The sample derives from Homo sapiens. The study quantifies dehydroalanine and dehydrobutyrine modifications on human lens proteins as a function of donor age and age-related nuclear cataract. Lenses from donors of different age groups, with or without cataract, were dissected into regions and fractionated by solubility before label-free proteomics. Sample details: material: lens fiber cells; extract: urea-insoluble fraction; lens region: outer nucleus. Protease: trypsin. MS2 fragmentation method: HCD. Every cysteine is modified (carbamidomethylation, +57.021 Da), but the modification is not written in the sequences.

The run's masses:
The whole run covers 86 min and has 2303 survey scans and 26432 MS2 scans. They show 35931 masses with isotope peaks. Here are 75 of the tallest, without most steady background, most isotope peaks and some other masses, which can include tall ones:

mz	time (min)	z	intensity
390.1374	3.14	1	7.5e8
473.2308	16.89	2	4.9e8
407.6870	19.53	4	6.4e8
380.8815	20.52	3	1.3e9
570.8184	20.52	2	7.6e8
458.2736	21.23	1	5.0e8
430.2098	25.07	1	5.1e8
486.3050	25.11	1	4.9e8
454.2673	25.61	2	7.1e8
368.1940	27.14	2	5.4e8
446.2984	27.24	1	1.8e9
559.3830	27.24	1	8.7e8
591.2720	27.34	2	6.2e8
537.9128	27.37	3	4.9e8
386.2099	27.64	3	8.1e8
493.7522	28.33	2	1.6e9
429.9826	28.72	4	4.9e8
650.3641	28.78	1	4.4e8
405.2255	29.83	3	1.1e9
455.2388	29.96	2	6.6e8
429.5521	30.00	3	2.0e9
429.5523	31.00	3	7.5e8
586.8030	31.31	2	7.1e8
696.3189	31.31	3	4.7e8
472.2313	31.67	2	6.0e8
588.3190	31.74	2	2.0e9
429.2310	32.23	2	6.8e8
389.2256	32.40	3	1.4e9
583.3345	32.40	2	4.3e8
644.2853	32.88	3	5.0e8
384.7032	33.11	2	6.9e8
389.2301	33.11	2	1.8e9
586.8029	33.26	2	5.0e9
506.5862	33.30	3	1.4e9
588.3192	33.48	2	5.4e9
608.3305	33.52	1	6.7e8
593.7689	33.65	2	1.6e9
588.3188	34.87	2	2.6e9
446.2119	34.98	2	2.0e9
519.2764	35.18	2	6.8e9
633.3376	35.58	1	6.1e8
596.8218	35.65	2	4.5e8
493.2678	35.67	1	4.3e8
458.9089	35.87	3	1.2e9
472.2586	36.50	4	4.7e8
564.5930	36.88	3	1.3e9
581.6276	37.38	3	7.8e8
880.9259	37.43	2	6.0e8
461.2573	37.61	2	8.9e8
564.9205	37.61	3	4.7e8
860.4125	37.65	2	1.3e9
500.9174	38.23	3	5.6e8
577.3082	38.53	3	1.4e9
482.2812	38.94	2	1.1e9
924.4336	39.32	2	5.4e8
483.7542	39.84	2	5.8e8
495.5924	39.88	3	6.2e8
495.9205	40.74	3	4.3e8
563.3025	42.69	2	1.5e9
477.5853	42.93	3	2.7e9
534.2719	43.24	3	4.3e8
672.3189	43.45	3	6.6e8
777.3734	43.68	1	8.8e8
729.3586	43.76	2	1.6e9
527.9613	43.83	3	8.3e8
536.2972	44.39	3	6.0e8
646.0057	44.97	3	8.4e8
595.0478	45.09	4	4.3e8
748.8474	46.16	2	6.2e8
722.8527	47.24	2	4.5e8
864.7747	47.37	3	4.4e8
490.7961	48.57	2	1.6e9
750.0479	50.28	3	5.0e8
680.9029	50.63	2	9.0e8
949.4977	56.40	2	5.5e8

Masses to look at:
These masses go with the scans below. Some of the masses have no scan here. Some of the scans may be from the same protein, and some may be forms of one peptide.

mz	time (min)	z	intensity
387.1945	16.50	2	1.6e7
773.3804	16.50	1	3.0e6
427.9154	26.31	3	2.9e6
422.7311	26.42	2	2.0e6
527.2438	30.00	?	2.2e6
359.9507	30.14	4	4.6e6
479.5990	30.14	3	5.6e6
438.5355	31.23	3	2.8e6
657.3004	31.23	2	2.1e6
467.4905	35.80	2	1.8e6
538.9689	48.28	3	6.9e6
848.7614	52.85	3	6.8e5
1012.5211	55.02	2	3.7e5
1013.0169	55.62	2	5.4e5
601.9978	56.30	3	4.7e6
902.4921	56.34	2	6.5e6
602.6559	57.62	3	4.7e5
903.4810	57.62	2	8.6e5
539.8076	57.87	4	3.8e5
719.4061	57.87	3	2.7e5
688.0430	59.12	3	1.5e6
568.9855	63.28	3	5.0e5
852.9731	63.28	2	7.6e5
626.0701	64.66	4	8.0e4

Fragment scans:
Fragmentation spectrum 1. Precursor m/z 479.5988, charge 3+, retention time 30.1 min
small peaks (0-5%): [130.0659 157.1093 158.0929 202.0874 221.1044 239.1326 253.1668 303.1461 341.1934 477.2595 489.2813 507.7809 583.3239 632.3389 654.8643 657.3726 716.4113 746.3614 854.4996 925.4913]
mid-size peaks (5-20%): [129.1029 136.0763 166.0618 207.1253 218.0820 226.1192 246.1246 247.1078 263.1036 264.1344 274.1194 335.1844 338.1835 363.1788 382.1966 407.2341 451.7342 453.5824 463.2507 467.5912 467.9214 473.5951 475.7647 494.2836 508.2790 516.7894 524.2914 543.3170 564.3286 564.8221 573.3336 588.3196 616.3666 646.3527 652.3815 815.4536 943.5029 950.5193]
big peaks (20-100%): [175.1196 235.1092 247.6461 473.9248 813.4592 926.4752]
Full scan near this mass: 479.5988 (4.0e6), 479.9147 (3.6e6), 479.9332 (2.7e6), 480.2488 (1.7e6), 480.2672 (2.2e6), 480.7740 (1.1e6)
Labelled peaks: [(175.1196, "y1 +R"), (494.2836, "y3 +YR"), (247.6461, "y3^2+"), (382.1966, "y6^2+ +PGD"), (516.7894, "y8^2+ +LR"), (573.3336, "y9^2+ +L"), (654.8643, "y10^2+ +Y"), (943.5029, "b8"), (157.1093, "y1-H2O"), (158.0929, "y1-NH3"), (477.2595, "y3-NH3"), (239.1326, "y3-NH3^2+"), (746.3614, "y6-NH3"), (451.7342, "y7-NH3^2+"), (507.7809, "y8-H2O^2+"), (508.2790, "y8-NH3^2+"), (564.3286, "y9-H2O^2+"), (564.8221, "y9-NH3^2+"), (646.3527, "y10-NH3^2+"), (274.1194, "b2-H2O"), (657.3726, "b5-NH3"), (925.4913, "b8-H2O"), (926.4752, "b8-NH3"), (463.2507, "b8-H2O^2+"), (264.1344, "a2"), (473.5951, "precursor-H2O^3+"), (473.9248, "precursor-NH3^3+"), (136.0763, "imm(Y)")]
Plausible peptides:
  QYLLRPGDYRR 0.99
Protein: Gamma-crystallin A (CRYGA, P11844)

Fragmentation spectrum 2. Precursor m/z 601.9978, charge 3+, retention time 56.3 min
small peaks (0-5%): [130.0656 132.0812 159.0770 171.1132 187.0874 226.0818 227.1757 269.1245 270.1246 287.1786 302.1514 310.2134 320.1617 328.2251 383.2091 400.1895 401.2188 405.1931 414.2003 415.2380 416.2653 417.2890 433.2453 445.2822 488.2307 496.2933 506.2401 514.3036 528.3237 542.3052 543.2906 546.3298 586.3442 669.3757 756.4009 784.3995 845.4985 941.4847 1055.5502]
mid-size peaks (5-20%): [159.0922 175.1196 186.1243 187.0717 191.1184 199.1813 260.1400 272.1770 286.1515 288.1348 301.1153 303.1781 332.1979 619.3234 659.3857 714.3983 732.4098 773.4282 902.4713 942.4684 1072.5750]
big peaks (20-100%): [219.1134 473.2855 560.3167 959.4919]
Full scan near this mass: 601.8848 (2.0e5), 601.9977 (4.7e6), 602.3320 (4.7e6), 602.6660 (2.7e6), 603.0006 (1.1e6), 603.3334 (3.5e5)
Labelled peaks: [(175.1196, "y1 +R"), (303.1781, "y2 +Q"), (416.2653, "y3 +L"), (473.2855, "y4 +G"), (560.3167, "y5 +S"), (659.3857, "y6 +V"), (773.4282, "y7 +N"), (902.4713, "y8 +E"), (959.4919, "y9 +G"), (1072.5750, "y10 +I"), (219.1134, "b2 +FA"), (332.1979, "b3 +L"), (445.2822, "b4 +I"), (546.3298, "b5 +T"), (732.4098, "b6 +W"), (845.4985, "b7 +I"), (286.1515, "y2-NH3"), (542.3052, "y5-H2O"), (543.2906, "y5-NH3"), (756.4009, "y7-NH3"), (941.4847, "y9-H2O"), (942.4684, "y9-NH3"), (1055.5502, "y10-NH3"), (528.3237, "b5-H2O"), (714.3983, "b6-H2O"), (191.1184, "a2"), (417.2890, "a4"), (159.0770, "int. GE-CO"), (171.1132, "int. IG"), (187.0717, "int. GE"), (199.1813, "int. LI-CO"), (227.1757, "int. LI"), (260.1400, "int. TW-CO"), (270.1246, "int. TW-H2O"), (288.1348, "int. TW"), (301.1153, "int. GEN"), (310.2134, "int. LIT-H2O"), (328.2251, "int. LIT"), (383.2091, "int. ITW-H2O"), (401.2188, "int. ITW"), (414.2003, "int. IGEN"), (514.3036, "int. LITW"), (159.0922, "imm(W)")]
Plausible peptides:
  FALITWIGENVSGLQR 0.99
Protein: Coactosin-like protein (COTL1, Q14019)

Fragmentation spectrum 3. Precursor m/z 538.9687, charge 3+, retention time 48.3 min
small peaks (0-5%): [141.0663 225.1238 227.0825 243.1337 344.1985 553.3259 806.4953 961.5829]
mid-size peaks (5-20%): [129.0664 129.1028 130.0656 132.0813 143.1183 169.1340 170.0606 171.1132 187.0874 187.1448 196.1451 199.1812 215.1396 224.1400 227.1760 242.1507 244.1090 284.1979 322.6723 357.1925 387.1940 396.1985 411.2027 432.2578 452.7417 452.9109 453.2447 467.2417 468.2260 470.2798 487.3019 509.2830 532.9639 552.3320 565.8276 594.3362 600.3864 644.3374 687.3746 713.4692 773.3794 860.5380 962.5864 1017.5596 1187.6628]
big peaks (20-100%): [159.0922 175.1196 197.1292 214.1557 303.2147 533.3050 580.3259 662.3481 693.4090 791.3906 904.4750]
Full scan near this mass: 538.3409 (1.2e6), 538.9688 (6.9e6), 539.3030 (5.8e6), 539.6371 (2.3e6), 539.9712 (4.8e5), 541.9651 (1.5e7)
Labelled peaks: [(175.1196, "y1 +R"), (303.2147, "y2 +K"), (432.2578, "y3 +E"), (533.3050, "y4 +T"), (662.3481, "y5 +E"), (791.3906, "y6 +E"), (396.1985, "y6^2+"), (904.4750, "y7 +I"), (452.7417, "y7^2+"), (1017.5596, "y8 +L"), (509.2830, "y8^2+"), (565.8276, "y9^2+ +L"), (1187.6628, "y10 +G"), (594.3362, "y10^2+"), (687.3746, "y11^2+ +W"), (242.1507, "b2 +QL"), (644.3374, "y5-H2O"), (322.6723, "y5-H2O^2+"), (773.3794, "y6-H2O"), (387.1940, "y6-H2O^2+"), (224.1400, "b2-H2O"), (225.1238, "b2-NH3"), (411.2027, "b3-NH3"), (467.2417, "b4-H2O"), (468.2260, "b4-NH3"), (580.3259, "b5-H2O"), (693.4090, "b6-H2O"), (806.4953, "b7-H2O"), (214.1557, "a2"), (532.9639, "precursor-H2O^3+"), (143.1183, "int. GL-CO"), (171.1132, "int. GL"), (199.1812, "int. LL-CO"), (215.1396, "int. IE-CO"), (227.1760, "int. LL"), (243.1337, "int. IE"), (244.1090, "int. WG"), (284.1979, "int. GLL"), (357.1925, "int. LWG"), (470.2798, "int. LWGL"), (159.0922, "imm(W)")]
Plausible peptides:
  QLWGLLIEETEKR 0.99
Protein: Spectrin beta chain, non-erythrocytic 1 (SPTBN1, Q01082)

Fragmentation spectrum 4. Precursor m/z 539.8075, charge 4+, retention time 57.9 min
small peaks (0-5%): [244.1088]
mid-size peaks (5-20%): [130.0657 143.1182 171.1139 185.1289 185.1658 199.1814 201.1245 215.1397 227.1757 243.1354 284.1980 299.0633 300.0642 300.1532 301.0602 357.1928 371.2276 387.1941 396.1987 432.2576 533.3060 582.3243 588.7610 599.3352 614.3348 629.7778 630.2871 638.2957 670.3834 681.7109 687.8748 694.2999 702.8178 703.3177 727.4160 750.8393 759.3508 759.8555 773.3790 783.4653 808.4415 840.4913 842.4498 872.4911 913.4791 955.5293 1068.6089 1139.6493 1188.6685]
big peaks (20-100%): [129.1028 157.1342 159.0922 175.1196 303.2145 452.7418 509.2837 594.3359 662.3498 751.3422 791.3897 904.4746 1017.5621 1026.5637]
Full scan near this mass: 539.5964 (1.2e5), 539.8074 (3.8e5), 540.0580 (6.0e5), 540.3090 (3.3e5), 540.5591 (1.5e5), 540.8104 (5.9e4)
Compared with scan 3, the neutral mass is about 541.32 Da heavier. Recurring here: that scan's y5, y6, y6^2+, y7, y7^2+, y8, y8^2+ and y10^2+. Shifted by that mass: scan 3's b2 to 783.4653 (b7 here).
Labelled peaks: [(175.1196, "y1 +R"), (303.2145, "y2 +K"), (432.2576, "y3 +E"), (533.3060, "y4 +T"), (662.3498, "y5 +E"), (791.3897, "y6 +E"), (396.1987, "y6^2+"), (904.4746, "y7 +I"), (452.7418, "y7^2+"), (1017.5621, "y8 +L"), (509.2837, "y8^2+"), (594.3359, "y10^2+ +GL"), (808.4415, "y13^2+ +Q[Deamidated]LW"), (872.4911, "y14^2+ +K"), (681.7109, "y17^3+ +ADL"), (185.1289, "b2 +LA"), (300.1532, "b3 +D"), (670.3834, "b6 +LKQ[Deamidated]"), (783.4653, "b7 +L"), (1026.5637, "b9 +WG"), (1139.6493, "b10 +L"), (773.3790, "y6-H2O"), (387.1941, "y6-H2O^2+"), (157.1342, "a2"), (143.1182, "int. GL-CO"), (171.1139, "int. GL"), (199.1814, "int. LL-CO"), (215.1397, "int. Q[Deamidated]L-CO"), (227.1757, "int. LL"), (243.1354, "int. Q[Deamidated]L"), (244.1088, "int. WG"), (284.1980, "int. GLL"), (357.1928, "int. LWG"), (371.2276, "int. LKQ[Deamidated]"), (159.0922, "imm(W)")]
Plausible peptides:
  LADLKQ[Deamidated]LWGLLIEETEKR 0.98
Protein: Spectrin beta chain, non-erythrocytic 1 (SPTBN1, Q01082)

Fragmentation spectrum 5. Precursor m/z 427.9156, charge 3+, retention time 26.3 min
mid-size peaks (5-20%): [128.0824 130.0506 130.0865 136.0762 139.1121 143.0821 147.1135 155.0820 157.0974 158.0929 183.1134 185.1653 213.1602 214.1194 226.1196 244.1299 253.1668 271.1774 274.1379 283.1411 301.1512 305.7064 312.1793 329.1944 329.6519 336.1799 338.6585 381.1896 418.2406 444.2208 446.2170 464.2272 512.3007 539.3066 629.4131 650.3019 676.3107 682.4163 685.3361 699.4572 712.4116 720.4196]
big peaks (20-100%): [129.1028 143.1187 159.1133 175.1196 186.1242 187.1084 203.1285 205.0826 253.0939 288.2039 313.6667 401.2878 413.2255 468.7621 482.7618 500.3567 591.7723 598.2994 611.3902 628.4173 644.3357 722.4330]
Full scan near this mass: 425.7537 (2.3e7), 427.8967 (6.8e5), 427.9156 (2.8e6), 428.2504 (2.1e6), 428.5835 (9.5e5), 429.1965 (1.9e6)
Labelled peaks: [(175.1196, "y1 +R"), (288.2039, "y2 +I"), (401.2878, "y3 +L"), (500.3567, "y4 +V"), (628.4173, "y5 +Q"), (699.4572, "y6 +A"), (253.0939, "b2 +HN[Deamidated]"), (381.1896, "b3 +K"), (158.0929, "y1-NH3"), (271.1774, "y2-NH3"), (611.3902, "y5-NH3"), (464.2272, "b4-H2O"), (283.1411, "b5-H2O^2+"), (301.1512, "int. TAQ")]
Plausible peptides:
  HN[Deamidated]KTTAQVLIR 0.98
Protein: Aldo-keto reductase family 1 member B1 (AKR1B1, P15121)

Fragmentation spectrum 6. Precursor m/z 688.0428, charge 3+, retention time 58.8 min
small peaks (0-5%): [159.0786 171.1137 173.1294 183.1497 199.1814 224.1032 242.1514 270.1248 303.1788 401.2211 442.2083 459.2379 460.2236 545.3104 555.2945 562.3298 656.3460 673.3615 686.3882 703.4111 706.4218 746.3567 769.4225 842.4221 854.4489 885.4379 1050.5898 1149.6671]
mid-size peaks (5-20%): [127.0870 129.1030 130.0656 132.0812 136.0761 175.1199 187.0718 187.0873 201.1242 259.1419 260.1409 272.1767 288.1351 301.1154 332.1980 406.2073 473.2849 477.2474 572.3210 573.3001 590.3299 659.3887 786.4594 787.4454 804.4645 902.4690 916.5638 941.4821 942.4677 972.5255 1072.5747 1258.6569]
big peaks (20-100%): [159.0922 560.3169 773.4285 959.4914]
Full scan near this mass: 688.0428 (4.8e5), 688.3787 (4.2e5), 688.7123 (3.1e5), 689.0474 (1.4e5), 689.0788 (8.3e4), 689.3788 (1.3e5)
Compared with scan 2, the neutral mass is about 258.14 Da heavier. The peaks in common include that scan's y2, y4, y5, y6, y7, y8, y9 and y10. Moved by the same mass: scan 2's b2 to 477.2474 (b4 here), b3 to 590.3299 (b5 here), b4 to 703.4111 (b6 here), b5 to 804.4645 (b7 here).
Labelled peaks: [(175.1199, "y1 +R"), (303.1788, "y2 +Q"), (473.2849, "y4 +GL"), (560.3169, "y5 +S"), (659.3887, "y6 +V"), (773.4285, "y7 +N"), (902.4690, "y8 +E"), (959.4914, "y9 +G"), (1072.5747, "y10 +I"), (1258.6569, "y11 +W"), (259.1419, "b2 +SK[Carbamyl]"), (406.2073, "b3 +F"), (477.2474, "b4 +A"), (590.3299, "b5 +L"), (703.4111, "b6 +I"), (804.4645, "b7 +T"), (885.4379, "y8-NH3"), (941.4821, "y9-H2O"), (942.4677, "y9-NH3"), (459.2379, "b4-H2O"), (460.2236, "b4-NH3"), (572.3210, "b5-H2O"), (573.3001, "b5-NH3"), (686.3882, "b6-NH3"), (786.4594, "b7-H2O"), (787.4454, "b7-NH3"), (972.5255, "b8-H2O"), (159.0786, "int. GE-CO"), (171.1137, "int. IG"), (187.0718, "int. GE"), (242.1514, "int. LQ"), (260.1409, "int. TW-CO"), (270.1248, "int. TW-H2O"), (288.1351, "int. TW"), (301.1154, "int. GEN"), (332.1980, "int. FAL"), (401.2211, "int. ITW"), (159.0922, "imm(W)")]
Plausible peptides:
  SK[Carbamyl]FALITWIGENVSGLQR 0.85
  [Carbamyl]-SKFALITWIGENVSGLQR 0.05
Protein: Coactosin-like protein (COTL1, Q14019)

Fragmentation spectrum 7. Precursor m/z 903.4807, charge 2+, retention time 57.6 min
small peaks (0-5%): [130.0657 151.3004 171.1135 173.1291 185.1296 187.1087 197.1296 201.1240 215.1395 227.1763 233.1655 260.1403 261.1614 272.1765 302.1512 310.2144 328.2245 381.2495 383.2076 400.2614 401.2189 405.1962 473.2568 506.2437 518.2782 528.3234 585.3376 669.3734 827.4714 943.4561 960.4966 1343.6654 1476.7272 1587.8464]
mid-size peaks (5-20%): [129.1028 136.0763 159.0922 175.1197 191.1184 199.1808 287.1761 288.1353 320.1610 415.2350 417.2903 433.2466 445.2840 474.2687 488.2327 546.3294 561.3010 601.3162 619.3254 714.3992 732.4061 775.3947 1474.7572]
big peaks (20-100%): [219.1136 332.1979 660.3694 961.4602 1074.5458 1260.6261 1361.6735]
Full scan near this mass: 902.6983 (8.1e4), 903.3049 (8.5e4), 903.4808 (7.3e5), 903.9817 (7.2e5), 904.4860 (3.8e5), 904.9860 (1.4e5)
Against scan 2, the neutral mass is about 1.98 Da heavier. Recurring here: that scan's b2, b3, b4, b5, b6 and y1. Moved by the same mass: scan 2's y7 to 775.3947, y9 to 961.4602, y10 to 1074.5458.
Labelled peaks: [(175.1197, "y1 +R"), (474.2687, "y4 +GLQ[Deamidated]"), (561.3010, "y5 +S"), (660.3694, "y6 +V"), (775.3947, "y7 +N[Deamidated]"), (961.4602, "y9 +GE"), (1074.5458, "y10 +I"), (1260.6261, "y11 +W"), (1361.6735, "y12 +T"), (1474.7572, "y13 +I"), (1587.8464, "y14 +L"), (219.1136, "b2 +FA"), (332.1979, "b3 +L"), (445.2840, "b4 +I"), (546.3294, "b5 +T"), (732.4061, "b6 +W"), (943.4561, "y9-H2O"), (1343.6654, "y12-H2O"), (528.3234, "b5-H2O"), (714.3992, "b6-H2O"), (191.1184, "a2"), (417.2903, "a4"), (171.1135, "int. IG"), (185.1296, "int. AL"), (187.1087, "int. VS"), (197.1296, "int. IT-H2O"), (199.1808, "int. LI-CO"), (215.1395, "int. IT"), (227.1763, "int. LI"), (260.1403, "int. TW-CO"), (288.1353, "int. TW"), (310.2144, "int. LIT-H2O"), (328.2245, "int. LIT"), (383.2076, "int. ITW-H2O"), (401.2189, "int. ITW"), (159.0922, "imm(W)")]
Plausible peptides:
  FALITWIGEN[Deamidated]VSGLQ[Deamidated]R 0.99
Protein: Coactosin-like protein (COTL1, Q14019)

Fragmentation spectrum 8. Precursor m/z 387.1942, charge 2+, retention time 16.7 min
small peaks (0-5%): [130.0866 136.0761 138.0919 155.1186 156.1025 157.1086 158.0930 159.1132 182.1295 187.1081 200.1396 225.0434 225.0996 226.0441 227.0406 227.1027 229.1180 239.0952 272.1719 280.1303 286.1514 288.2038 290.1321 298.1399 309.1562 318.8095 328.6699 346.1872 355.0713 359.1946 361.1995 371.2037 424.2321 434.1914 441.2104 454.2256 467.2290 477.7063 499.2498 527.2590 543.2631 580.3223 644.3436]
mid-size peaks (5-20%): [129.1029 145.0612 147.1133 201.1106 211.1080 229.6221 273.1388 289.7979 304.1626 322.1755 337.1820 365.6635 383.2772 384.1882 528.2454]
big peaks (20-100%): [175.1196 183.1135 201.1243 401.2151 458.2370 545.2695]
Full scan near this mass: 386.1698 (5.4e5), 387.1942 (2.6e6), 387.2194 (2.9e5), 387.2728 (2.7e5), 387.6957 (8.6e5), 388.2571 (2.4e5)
Labelled peaks: [(175.1196, "y1 +R"), (272.1719, "y2 +P"), (401.2151, "y3 +E"), (458.2370, "y4 +G"), (229.6221, "y4^2+"), (545.2695, "y5 +S"), (273.1388, "y5^2+"), (229.1180, "b2 +VE"), (157.1086, "y1-H2O"), (158.0930, "y1-NH3"), (384.1882, "y3-NH3"), (441.2104, "y4-NH3"), (527.2590, "y5-H2O"), (528.2454, "y5-NH3"), (211.1080, "b2-H2O"), (298.1399, "b3-H2O"), (201.1243, "a2"), (145.0612, "int. SG"), (227.1027, "int. EP")]
Plausible peptides:
  VESGEPR 0.85
  EVSGEPR 0.10
Protein: Protein zwilch homolog (ZWILCH, Q9H900)

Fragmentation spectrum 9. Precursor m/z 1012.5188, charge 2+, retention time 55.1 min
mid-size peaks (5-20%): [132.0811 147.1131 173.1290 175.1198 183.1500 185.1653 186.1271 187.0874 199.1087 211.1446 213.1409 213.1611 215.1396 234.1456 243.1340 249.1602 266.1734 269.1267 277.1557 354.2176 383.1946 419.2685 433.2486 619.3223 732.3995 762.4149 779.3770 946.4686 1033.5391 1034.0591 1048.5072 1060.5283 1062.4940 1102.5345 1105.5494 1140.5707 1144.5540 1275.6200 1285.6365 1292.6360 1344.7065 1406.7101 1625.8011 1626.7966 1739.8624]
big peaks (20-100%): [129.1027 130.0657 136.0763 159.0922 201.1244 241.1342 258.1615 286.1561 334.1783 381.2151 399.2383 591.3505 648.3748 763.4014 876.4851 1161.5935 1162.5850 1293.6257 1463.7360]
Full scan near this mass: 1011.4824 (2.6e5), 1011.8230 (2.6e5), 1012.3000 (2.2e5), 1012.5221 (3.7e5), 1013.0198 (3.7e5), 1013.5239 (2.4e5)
Labelled peaks: [(147.1131, "y1 +K"), (234.1456, "y2 +S"), (381.2151, "y3 +F"), (591.3505, "y5 +PL"), (648.3748, "y6 +G"), (762.4149, "y7 +N"), (1161.5935, "y12"), (1292.6360, "y13 +M"), (1625.8011, "y16 +YGL"), (286.1561, "b2 +WV"), (399.2383, "b3 +L"), (619.3223, "b5 +YG"), (129.1027, "y1-H2O"), (1144.5540, "y12-NH3"), (1275.6200, "y13-NH3"), (1626.7966, "b16-NH3"), (258.1615, "a2"), (183.1500, "int. PL-CO"), (185.1653, "int. VL-CO"), (211.1446, "int. PL"), (213.1611, "int. VL"), (249.1602, "int. LY-CO"), (269.1267, "int. NGP"), (277.1557, "int. LY"), (334.1783, "int. LYG"), (433.2486, "int. VLYG"), (136.0763, "imm(Y)"), (159.0922, "imm(W)")]
Plausible peptides:
  WVLYGLMGGGDINGPLFSK 0.99
Protein: Quinone oxidoreductase PIG3 (TP53I3, Q53FA7)

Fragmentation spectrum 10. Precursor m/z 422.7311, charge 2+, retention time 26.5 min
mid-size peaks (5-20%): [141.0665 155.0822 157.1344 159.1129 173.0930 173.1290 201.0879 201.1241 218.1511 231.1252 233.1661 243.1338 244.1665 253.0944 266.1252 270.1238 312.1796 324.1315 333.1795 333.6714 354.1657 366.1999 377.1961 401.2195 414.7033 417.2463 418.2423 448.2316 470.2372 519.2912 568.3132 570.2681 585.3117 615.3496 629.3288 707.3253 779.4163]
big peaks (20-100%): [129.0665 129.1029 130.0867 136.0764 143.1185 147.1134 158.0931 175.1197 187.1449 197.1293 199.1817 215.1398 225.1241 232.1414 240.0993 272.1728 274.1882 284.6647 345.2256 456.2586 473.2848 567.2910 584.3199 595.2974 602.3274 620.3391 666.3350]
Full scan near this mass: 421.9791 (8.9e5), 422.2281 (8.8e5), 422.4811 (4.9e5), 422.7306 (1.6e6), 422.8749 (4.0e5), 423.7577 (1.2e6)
Labelled peaks: [(175.1197, "y1 +R"), (232.1414, "y2 +G"), (345.2256, "y3 +L"), (473.2848, "y4 +Q"), (602.3274, "y5 +E"), (243.1338, "b2 +EL"), (158.0931, "y1-NH3"), (456.2586, "y4-NH3"), (584.3199, "y5-H2O"), (225.1241, "b2-H2O"), (354.1657, "b3-H2O"), (215.1398, "a2")]
Plausible peptides:
  ELEQLGR 0.98
Protein: Plectin (PLEC, Q15149) (or a close relative)

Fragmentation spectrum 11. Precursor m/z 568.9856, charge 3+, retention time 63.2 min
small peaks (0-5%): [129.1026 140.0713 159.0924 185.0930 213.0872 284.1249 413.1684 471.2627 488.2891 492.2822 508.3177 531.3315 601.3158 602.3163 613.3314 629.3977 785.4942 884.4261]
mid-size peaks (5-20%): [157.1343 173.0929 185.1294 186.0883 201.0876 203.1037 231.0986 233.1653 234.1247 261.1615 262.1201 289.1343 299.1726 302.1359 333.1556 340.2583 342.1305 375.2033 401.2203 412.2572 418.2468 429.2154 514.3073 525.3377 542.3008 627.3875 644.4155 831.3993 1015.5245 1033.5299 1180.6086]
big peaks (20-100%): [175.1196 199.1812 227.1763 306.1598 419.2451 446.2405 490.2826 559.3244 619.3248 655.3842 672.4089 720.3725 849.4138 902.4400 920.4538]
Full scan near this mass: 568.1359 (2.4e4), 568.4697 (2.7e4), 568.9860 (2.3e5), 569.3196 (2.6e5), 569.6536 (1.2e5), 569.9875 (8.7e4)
Labelled peaks: [(175.1196, "y1 +R"), (306.1598, "y2 +M"), (419.2451, "y3 +L"), (490.2826, "y4 +A"), (619.3248, "y5 +E"), (720.3725, "y6 +T"), (849.4138, "y7 +Q[Deamidated]"), (920.4538, "y8 +A"), (1033.5299, "y9 +L"), (1180.6086, "y10 +F"), (227.1763, "b2 +IL"), (340.2583, "b3 +L"), (525.3377, "b5 +AN"), (672.4089, "b6 +F"), (785.4942, "b7 +L"), (289.1343, "y2-NH3"), (601.3158, "y5-H2O"), (831.3993, "y7-H2O"), (902.4400, "y8-H2O"), (1015.5245, "y9-H2O"), (508.3177, "b5-NH3"), (655.3842, "b6-NH3"), (199.1812, "a2"), (644.4155, "a6"), (157.1343, "int. LA-CO"), (173.0929, "int. AQ[Deamidated]-CO"), (185.1294, "int. LA"), (186.0883, "int. AN"), (201.0876, "int. AQ[Deamidated]"), (203.1037, "int. Q[Deamidated]T-CO"), (213.0872, "int. Q[Deamidated]T-H2O"), (231.0986, "int. Q[Deamidated]T"), (233.1653, "int. FL-CO"), (234.1247, "int. NF-CO"), (261.1615, "int. FL"), (262.1201, "int. NF"), (284.1249, "int. AQ[Deamidated]T-H2O"), (299.1726, "int. LAN"), (302.1359, "int. AQ[Deamidated]T"), (333.1556, "int. ANF"), (375.2033, "int. NFL"), (412.2572, "int. LLAN"), (446.2405, "int. LANF")]
Plausible peptides:
  ILLANFLAQ[Deamidated]TEALMR 0.99
Protein: Glucose-6-phosphate isomerase (GPI, P06744)

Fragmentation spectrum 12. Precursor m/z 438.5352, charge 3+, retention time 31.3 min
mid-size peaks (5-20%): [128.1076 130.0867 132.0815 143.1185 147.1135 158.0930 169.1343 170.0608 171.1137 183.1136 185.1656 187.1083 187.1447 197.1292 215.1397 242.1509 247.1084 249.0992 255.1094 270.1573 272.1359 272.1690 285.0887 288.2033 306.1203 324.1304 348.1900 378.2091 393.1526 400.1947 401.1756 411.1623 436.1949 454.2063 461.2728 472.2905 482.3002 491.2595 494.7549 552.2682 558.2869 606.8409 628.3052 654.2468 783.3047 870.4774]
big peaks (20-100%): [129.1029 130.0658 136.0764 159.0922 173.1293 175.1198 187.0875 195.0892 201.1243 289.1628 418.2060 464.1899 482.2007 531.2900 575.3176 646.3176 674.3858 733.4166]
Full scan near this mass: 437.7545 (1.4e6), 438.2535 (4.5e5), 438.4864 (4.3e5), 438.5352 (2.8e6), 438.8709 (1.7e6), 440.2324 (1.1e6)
Labelled peaks: [(175.1198, "y1 +R"), (289.1628, "y2 +N"), (418.2060, "y3 +E"), (531.2900, "y4 +L"), (646.3176, "y5 +N[Deamidated]"), (195.0892, "b2 +HG"), (324.1304, "b3 +E"), (411.1623, "b4 +S"), (482.2007, "b5 +A"), (783.3047, "b7 +WN[Deamidated]"), (158.0930, "y1-NH3"), (272.1359, "y2-NH3"), (400.1947, "y3-H2O"), (401.1756, "y3-NH3"), (628.3052, "y5-H2O"), (306.1203, "b3-H2O"), (393.1526, "b4-H2O"), (464.1899, "b5-H2O"), (454.2063, "a5"), (159.0922, "imm(W)")]
Plausible peptides:
  HGESAWN[Deamidated]LENR 0.99
Protein: Phosphoglycerate mutase 1 (PGAM1, P18669)

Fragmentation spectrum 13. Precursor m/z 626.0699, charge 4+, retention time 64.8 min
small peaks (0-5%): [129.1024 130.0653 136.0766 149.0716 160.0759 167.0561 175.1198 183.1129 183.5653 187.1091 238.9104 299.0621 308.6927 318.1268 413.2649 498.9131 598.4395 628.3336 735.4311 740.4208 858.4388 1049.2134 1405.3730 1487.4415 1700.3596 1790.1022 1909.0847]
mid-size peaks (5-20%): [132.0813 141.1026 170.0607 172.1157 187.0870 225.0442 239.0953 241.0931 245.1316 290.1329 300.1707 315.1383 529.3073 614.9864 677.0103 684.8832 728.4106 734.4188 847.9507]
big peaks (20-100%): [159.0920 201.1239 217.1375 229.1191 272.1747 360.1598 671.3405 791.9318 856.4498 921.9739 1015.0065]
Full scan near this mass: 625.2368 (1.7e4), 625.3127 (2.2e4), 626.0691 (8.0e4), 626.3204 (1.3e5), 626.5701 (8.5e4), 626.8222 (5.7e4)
Labelled peaks: [(175.1198, "y1 +R"), (272.1747, "y2 +P"), (529.3073, "y4 +EK"), (728.4106, "y6 +AQ"), (628.3336, "y10^2+"), (684.8832, "y11^2+ +I"), (734.4188, "y12^2+ +V"), (791.9318, "y13^2+ +D"), (856.4498, "y14^2+ +E"), (921.9739, "y15^2+ +M"), (614.9864, "y15^3+"), (1015.0065, "y16^2+ +W"), (677.0103, "y16^3+"), (229.1191, "b2 +DL"), (360.1598, "b3 +M"), (847.9507, "y14-NH3^2+"), (201.1239, "a2"), (217.1375, "int. LM-CO"), (245.1316, "int. LM"), (290.1329, "int. WM-CO"), (300.1707, "int. LW"), (318.1268, "int. WM"), (159.0920, "imm(W)")]
Plausible peptides:
  DLMLWMEDVIRQ[Deamidated]IEAQEKPR 0.55
  DLMLWMEDVIRQIEAQ[Deamidated]EKPR 0.25
  something unlisted 0.20
Protein: Spectrin beta chain, non-erythrocytic 1 (SPTBN1, Q01082), if the peptide is right

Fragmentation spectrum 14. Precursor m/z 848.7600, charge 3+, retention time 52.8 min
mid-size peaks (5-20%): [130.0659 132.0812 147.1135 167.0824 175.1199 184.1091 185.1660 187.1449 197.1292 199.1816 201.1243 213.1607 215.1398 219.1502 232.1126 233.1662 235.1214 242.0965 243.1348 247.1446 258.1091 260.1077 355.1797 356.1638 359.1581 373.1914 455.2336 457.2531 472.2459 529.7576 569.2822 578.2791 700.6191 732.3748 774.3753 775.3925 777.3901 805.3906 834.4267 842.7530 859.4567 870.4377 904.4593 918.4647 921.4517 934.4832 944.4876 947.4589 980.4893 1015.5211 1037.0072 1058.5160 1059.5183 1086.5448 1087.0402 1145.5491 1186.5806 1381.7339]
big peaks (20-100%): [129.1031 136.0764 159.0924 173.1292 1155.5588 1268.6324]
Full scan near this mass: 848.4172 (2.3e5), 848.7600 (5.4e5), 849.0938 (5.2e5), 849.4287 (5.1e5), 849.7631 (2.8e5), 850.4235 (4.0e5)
Labelled peaks: [(175.1199, "y1 +R"), (457.2531, "y4 +GPQ"), (774.3753, "y7 +STE"), (921.4517, "y8 +F"), (1058.5160, "y9 +H"), (529.7576, "y9^2+"), (1155.5588, "y10 +P"), (578.2791, "y10^2+"), (1268.6324, "y11 +L"), (1381.7339, "y12 +I"), (870.4377, "y15^2+ +TEQ"), (1037.0072, "y18^2+ +N[Deamidated]AF"), (1086.5448, "y19^2+ +V"), (260.1077, "b2 +QM"), (373.1914, "b3 +L"), (805.3906, "b7"), (242.0965, "b2-H2O"), (355.1797, "b3-H2O"), (356.1638, "b3-NH3"), (455.2336, "b4-NH3"), (569.2822, "b5-H2O"), (1145.5491, "b10-H2O"), (232.1126, "a2"), (842.7530, "precursor-H2O^3+"), (185.1660, "int. LV-CO"), (213.1607, "int. LV"), (235.1214, "int. PH"), (258.1091, "int. EQ"), (359.1581, "int. TEQ"), (1059.5183, "y9 iso1"), (1087.0402, "y19^2+ iso1")]
Plausible peptides:
  QMLVN[Deamidated]AFTEQILPHFSTEGPQR 0.95
Protein: Quinone oxidoreductase PIG3 (TP53I3, Q53FA7)

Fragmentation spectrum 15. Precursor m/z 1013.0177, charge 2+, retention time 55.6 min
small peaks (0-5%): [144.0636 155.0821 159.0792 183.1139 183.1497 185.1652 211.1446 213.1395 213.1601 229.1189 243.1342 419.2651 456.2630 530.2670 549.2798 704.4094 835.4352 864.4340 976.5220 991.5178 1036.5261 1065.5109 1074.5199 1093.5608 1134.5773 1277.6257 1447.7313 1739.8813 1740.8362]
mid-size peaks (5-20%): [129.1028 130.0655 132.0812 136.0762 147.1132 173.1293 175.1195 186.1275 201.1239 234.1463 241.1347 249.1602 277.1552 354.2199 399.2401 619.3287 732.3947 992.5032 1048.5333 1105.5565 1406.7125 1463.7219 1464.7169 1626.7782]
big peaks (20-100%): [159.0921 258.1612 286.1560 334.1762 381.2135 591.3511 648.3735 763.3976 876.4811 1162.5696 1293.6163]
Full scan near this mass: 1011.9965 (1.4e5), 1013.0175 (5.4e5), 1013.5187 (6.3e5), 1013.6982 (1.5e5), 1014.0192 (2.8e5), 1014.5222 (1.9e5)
Relative to scan 9, the neutral mass is about 1.00 Da heavier. Recurring here: scan 9's b2, b3, b5, y1, y2, y3, y5 and y6. Moved by the same mass: scan 9's y7 to 763.3976, y12 to 1162.5696, y13 to 1293.6163, y16 to 1626.7782.
Labelled peaks: [(147.1132, "y1 +K"), (234.1463, "y2 +S"), (381.2135, "y3 +F"), (591.3511, "y5 +PL"), (648.3735, "y6 +G"), (763.3976, "y7 +N[Deamidated]"), (876.4811, "y8 +I"), (991.5178, "y9 +D"), (1048.5333, "y10 +G"), (1105.5565, "y11 +G"), (1162.5696, "y12 +G"), (1293.6163, "y13 +M"), (1406.7125, "y14 +L"), (1463.7219, "y15 +G"), (1626.7782, "y16 +Y"), (1739.8813, "y17 +L"), (286.1560, "b2 +WV"), (399.2401, "b3 +L"), (619.3287, "b5 +YG"), (129.1028, "y1-H2O"), (258.1612, "a2"), (155.0821, "int. GP"), (183.1497, "int. PL-CO"), (185.1652, "int. VL-CO"), (201.1239, "int. DI-CO"), (211.1446, "int. PL"), (213.1601, "int. VL"), (229.1189, "int. DI"), (249.1602, "int. LY-CO"), (277.1552, "int. LY"), (334.1762, "int. LYG"), (136.0762, "imm(Y)"), (159.0921, "imm(W)"), (1464.7169, "y15 iso1")]
Plausible peptides:
  WVLYGLMGGGDIN[Deamidated]GPLFSK 0.99
Protein: Quinone oxidoreductase PIG3 (TP53I3, Q53FA7)

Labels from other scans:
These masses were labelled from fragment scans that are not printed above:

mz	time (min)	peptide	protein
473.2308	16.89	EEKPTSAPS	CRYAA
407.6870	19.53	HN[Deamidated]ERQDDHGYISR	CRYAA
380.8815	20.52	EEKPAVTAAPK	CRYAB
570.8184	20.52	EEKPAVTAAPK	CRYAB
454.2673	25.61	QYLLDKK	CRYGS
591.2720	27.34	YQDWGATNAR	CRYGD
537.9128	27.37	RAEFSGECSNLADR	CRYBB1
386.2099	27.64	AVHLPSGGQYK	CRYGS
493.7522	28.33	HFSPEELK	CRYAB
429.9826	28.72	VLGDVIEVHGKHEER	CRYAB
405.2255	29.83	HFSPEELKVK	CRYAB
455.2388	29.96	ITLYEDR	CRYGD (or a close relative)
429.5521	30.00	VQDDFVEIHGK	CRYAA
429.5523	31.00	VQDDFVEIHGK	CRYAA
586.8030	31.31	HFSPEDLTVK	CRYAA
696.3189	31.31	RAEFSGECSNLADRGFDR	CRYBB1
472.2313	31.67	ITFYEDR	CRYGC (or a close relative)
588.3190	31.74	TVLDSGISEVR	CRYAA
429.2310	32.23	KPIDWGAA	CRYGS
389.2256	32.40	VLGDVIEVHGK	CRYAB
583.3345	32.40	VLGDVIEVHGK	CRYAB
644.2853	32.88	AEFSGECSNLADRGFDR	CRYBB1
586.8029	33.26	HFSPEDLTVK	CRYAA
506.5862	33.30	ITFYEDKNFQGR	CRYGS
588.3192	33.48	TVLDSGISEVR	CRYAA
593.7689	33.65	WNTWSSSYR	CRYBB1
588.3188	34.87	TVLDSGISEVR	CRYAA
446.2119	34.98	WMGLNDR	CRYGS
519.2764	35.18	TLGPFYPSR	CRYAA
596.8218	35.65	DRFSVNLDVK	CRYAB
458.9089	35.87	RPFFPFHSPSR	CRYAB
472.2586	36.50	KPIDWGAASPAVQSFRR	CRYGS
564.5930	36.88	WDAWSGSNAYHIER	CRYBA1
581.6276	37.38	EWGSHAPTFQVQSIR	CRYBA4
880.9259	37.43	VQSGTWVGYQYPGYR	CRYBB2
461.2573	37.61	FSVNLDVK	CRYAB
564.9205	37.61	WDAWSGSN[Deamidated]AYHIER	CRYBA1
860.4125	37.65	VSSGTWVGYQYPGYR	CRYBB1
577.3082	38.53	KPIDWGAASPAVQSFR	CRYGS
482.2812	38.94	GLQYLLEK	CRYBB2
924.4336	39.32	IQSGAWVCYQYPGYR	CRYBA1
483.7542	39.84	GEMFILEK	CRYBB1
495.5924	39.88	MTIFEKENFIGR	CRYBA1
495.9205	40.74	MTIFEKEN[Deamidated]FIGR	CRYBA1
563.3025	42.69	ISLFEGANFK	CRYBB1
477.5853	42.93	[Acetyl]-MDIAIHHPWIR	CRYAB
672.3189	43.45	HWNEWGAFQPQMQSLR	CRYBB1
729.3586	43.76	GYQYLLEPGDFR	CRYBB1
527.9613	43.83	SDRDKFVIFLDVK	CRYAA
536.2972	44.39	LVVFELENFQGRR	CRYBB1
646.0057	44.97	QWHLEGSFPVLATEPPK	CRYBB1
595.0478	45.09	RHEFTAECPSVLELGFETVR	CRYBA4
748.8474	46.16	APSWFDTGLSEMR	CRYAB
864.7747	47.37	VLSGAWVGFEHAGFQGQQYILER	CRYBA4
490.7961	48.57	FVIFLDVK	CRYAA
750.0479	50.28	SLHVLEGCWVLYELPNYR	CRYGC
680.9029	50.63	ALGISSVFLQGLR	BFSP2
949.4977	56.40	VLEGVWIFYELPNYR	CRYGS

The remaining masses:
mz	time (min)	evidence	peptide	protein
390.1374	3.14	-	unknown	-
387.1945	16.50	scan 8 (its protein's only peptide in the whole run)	VESGEPR	ZWILCH (rests on one peptide)
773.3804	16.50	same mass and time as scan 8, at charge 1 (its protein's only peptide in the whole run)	VESGEPR	ZWILCH (rests on one peptide)
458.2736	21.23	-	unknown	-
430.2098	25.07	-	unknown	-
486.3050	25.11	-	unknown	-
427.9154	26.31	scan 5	HN[Deamidated]KTTAQVLIR	AKR1B1
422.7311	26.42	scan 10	ELEQLGR	PLEC (or a close relative)
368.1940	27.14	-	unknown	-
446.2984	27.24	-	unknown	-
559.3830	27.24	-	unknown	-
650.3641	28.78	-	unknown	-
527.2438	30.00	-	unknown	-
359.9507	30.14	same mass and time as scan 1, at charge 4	QYLLRPGDYRR	CRYGA
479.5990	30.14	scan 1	QYLLRPGDYRR	CRYGA
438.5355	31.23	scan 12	HGESAWN[Deamidated]LENR	PGAM1
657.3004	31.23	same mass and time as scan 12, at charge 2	HGESAWN[Deamidated]LENR	PGAM1
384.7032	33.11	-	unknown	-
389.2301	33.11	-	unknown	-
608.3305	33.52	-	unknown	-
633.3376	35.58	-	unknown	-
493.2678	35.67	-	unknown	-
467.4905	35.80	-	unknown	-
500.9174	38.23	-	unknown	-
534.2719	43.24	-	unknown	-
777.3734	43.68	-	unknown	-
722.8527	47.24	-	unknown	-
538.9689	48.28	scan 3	QLWGLLIEETEKR	SPTBN1
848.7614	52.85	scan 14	QMLVN[Deamidated]AFTEQILPHFSTEGPQR	TP53I3
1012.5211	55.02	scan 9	WVLYGLMGGGDINGPLFSK	TP53I3
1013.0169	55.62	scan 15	WVLYGLMGGGDIN[Deamidated]GPLFSK	TP53I3
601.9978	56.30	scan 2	FALITWIGENVSGLQR	COTL1
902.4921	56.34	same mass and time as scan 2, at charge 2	FALITWIGENVSGLQR	COTL1
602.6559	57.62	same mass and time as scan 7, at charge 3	FALITWIGEN[Deamidated]VSGLQ[Deamidated]R	COTL1
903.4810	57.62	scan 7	FALITWIGEN[Deamidated]VSGLQ[Deamidated]R	COTL1
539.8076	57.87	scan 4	LADLKQ[Deamidated]LWGLLIEETEKR	SPTBN1
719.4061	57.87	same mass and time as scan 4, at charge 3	LADLKQ[Deamidated]LWGLLIEETEKR	SPTBN1
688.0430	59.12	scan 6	SK[Carbamyl]FALITWIGENVSGLQR (site uncertain)	COTL1
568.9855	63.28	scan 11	ILLANFLAQ[Deamidated]TEALMR	GPI
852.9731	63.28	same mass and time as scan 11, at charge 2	ILLANFLAQ[Deamidated]TEALMR	GPI
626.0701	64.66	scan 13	DLMLWMEDVIRQ[Deamidated]IEAQEKPR (uncertain)	SPTBN1, if the peptide is right

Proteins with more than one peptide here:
- Scans 2, 6 and 7: 2 peptides of Coactosin-like protein (COTL1, Q14019). These scans cover residues 74-91 of its 142 residues.
- Scans 3 and 4: 2 peptides of Spectrin beta chain, non-erythrocytic 1 (SPTBN1, Q01082). These scans cover residues 1567-1584 of its 2364 residues. Scan 13 may belong here too.
- Scans 9, 14 and 15: 2 peptides of Quinone oxidoreductase PIG3 (TP53I3, Q53FA7). These scans cover residues 235-253 and 275-296 of its 332 residues.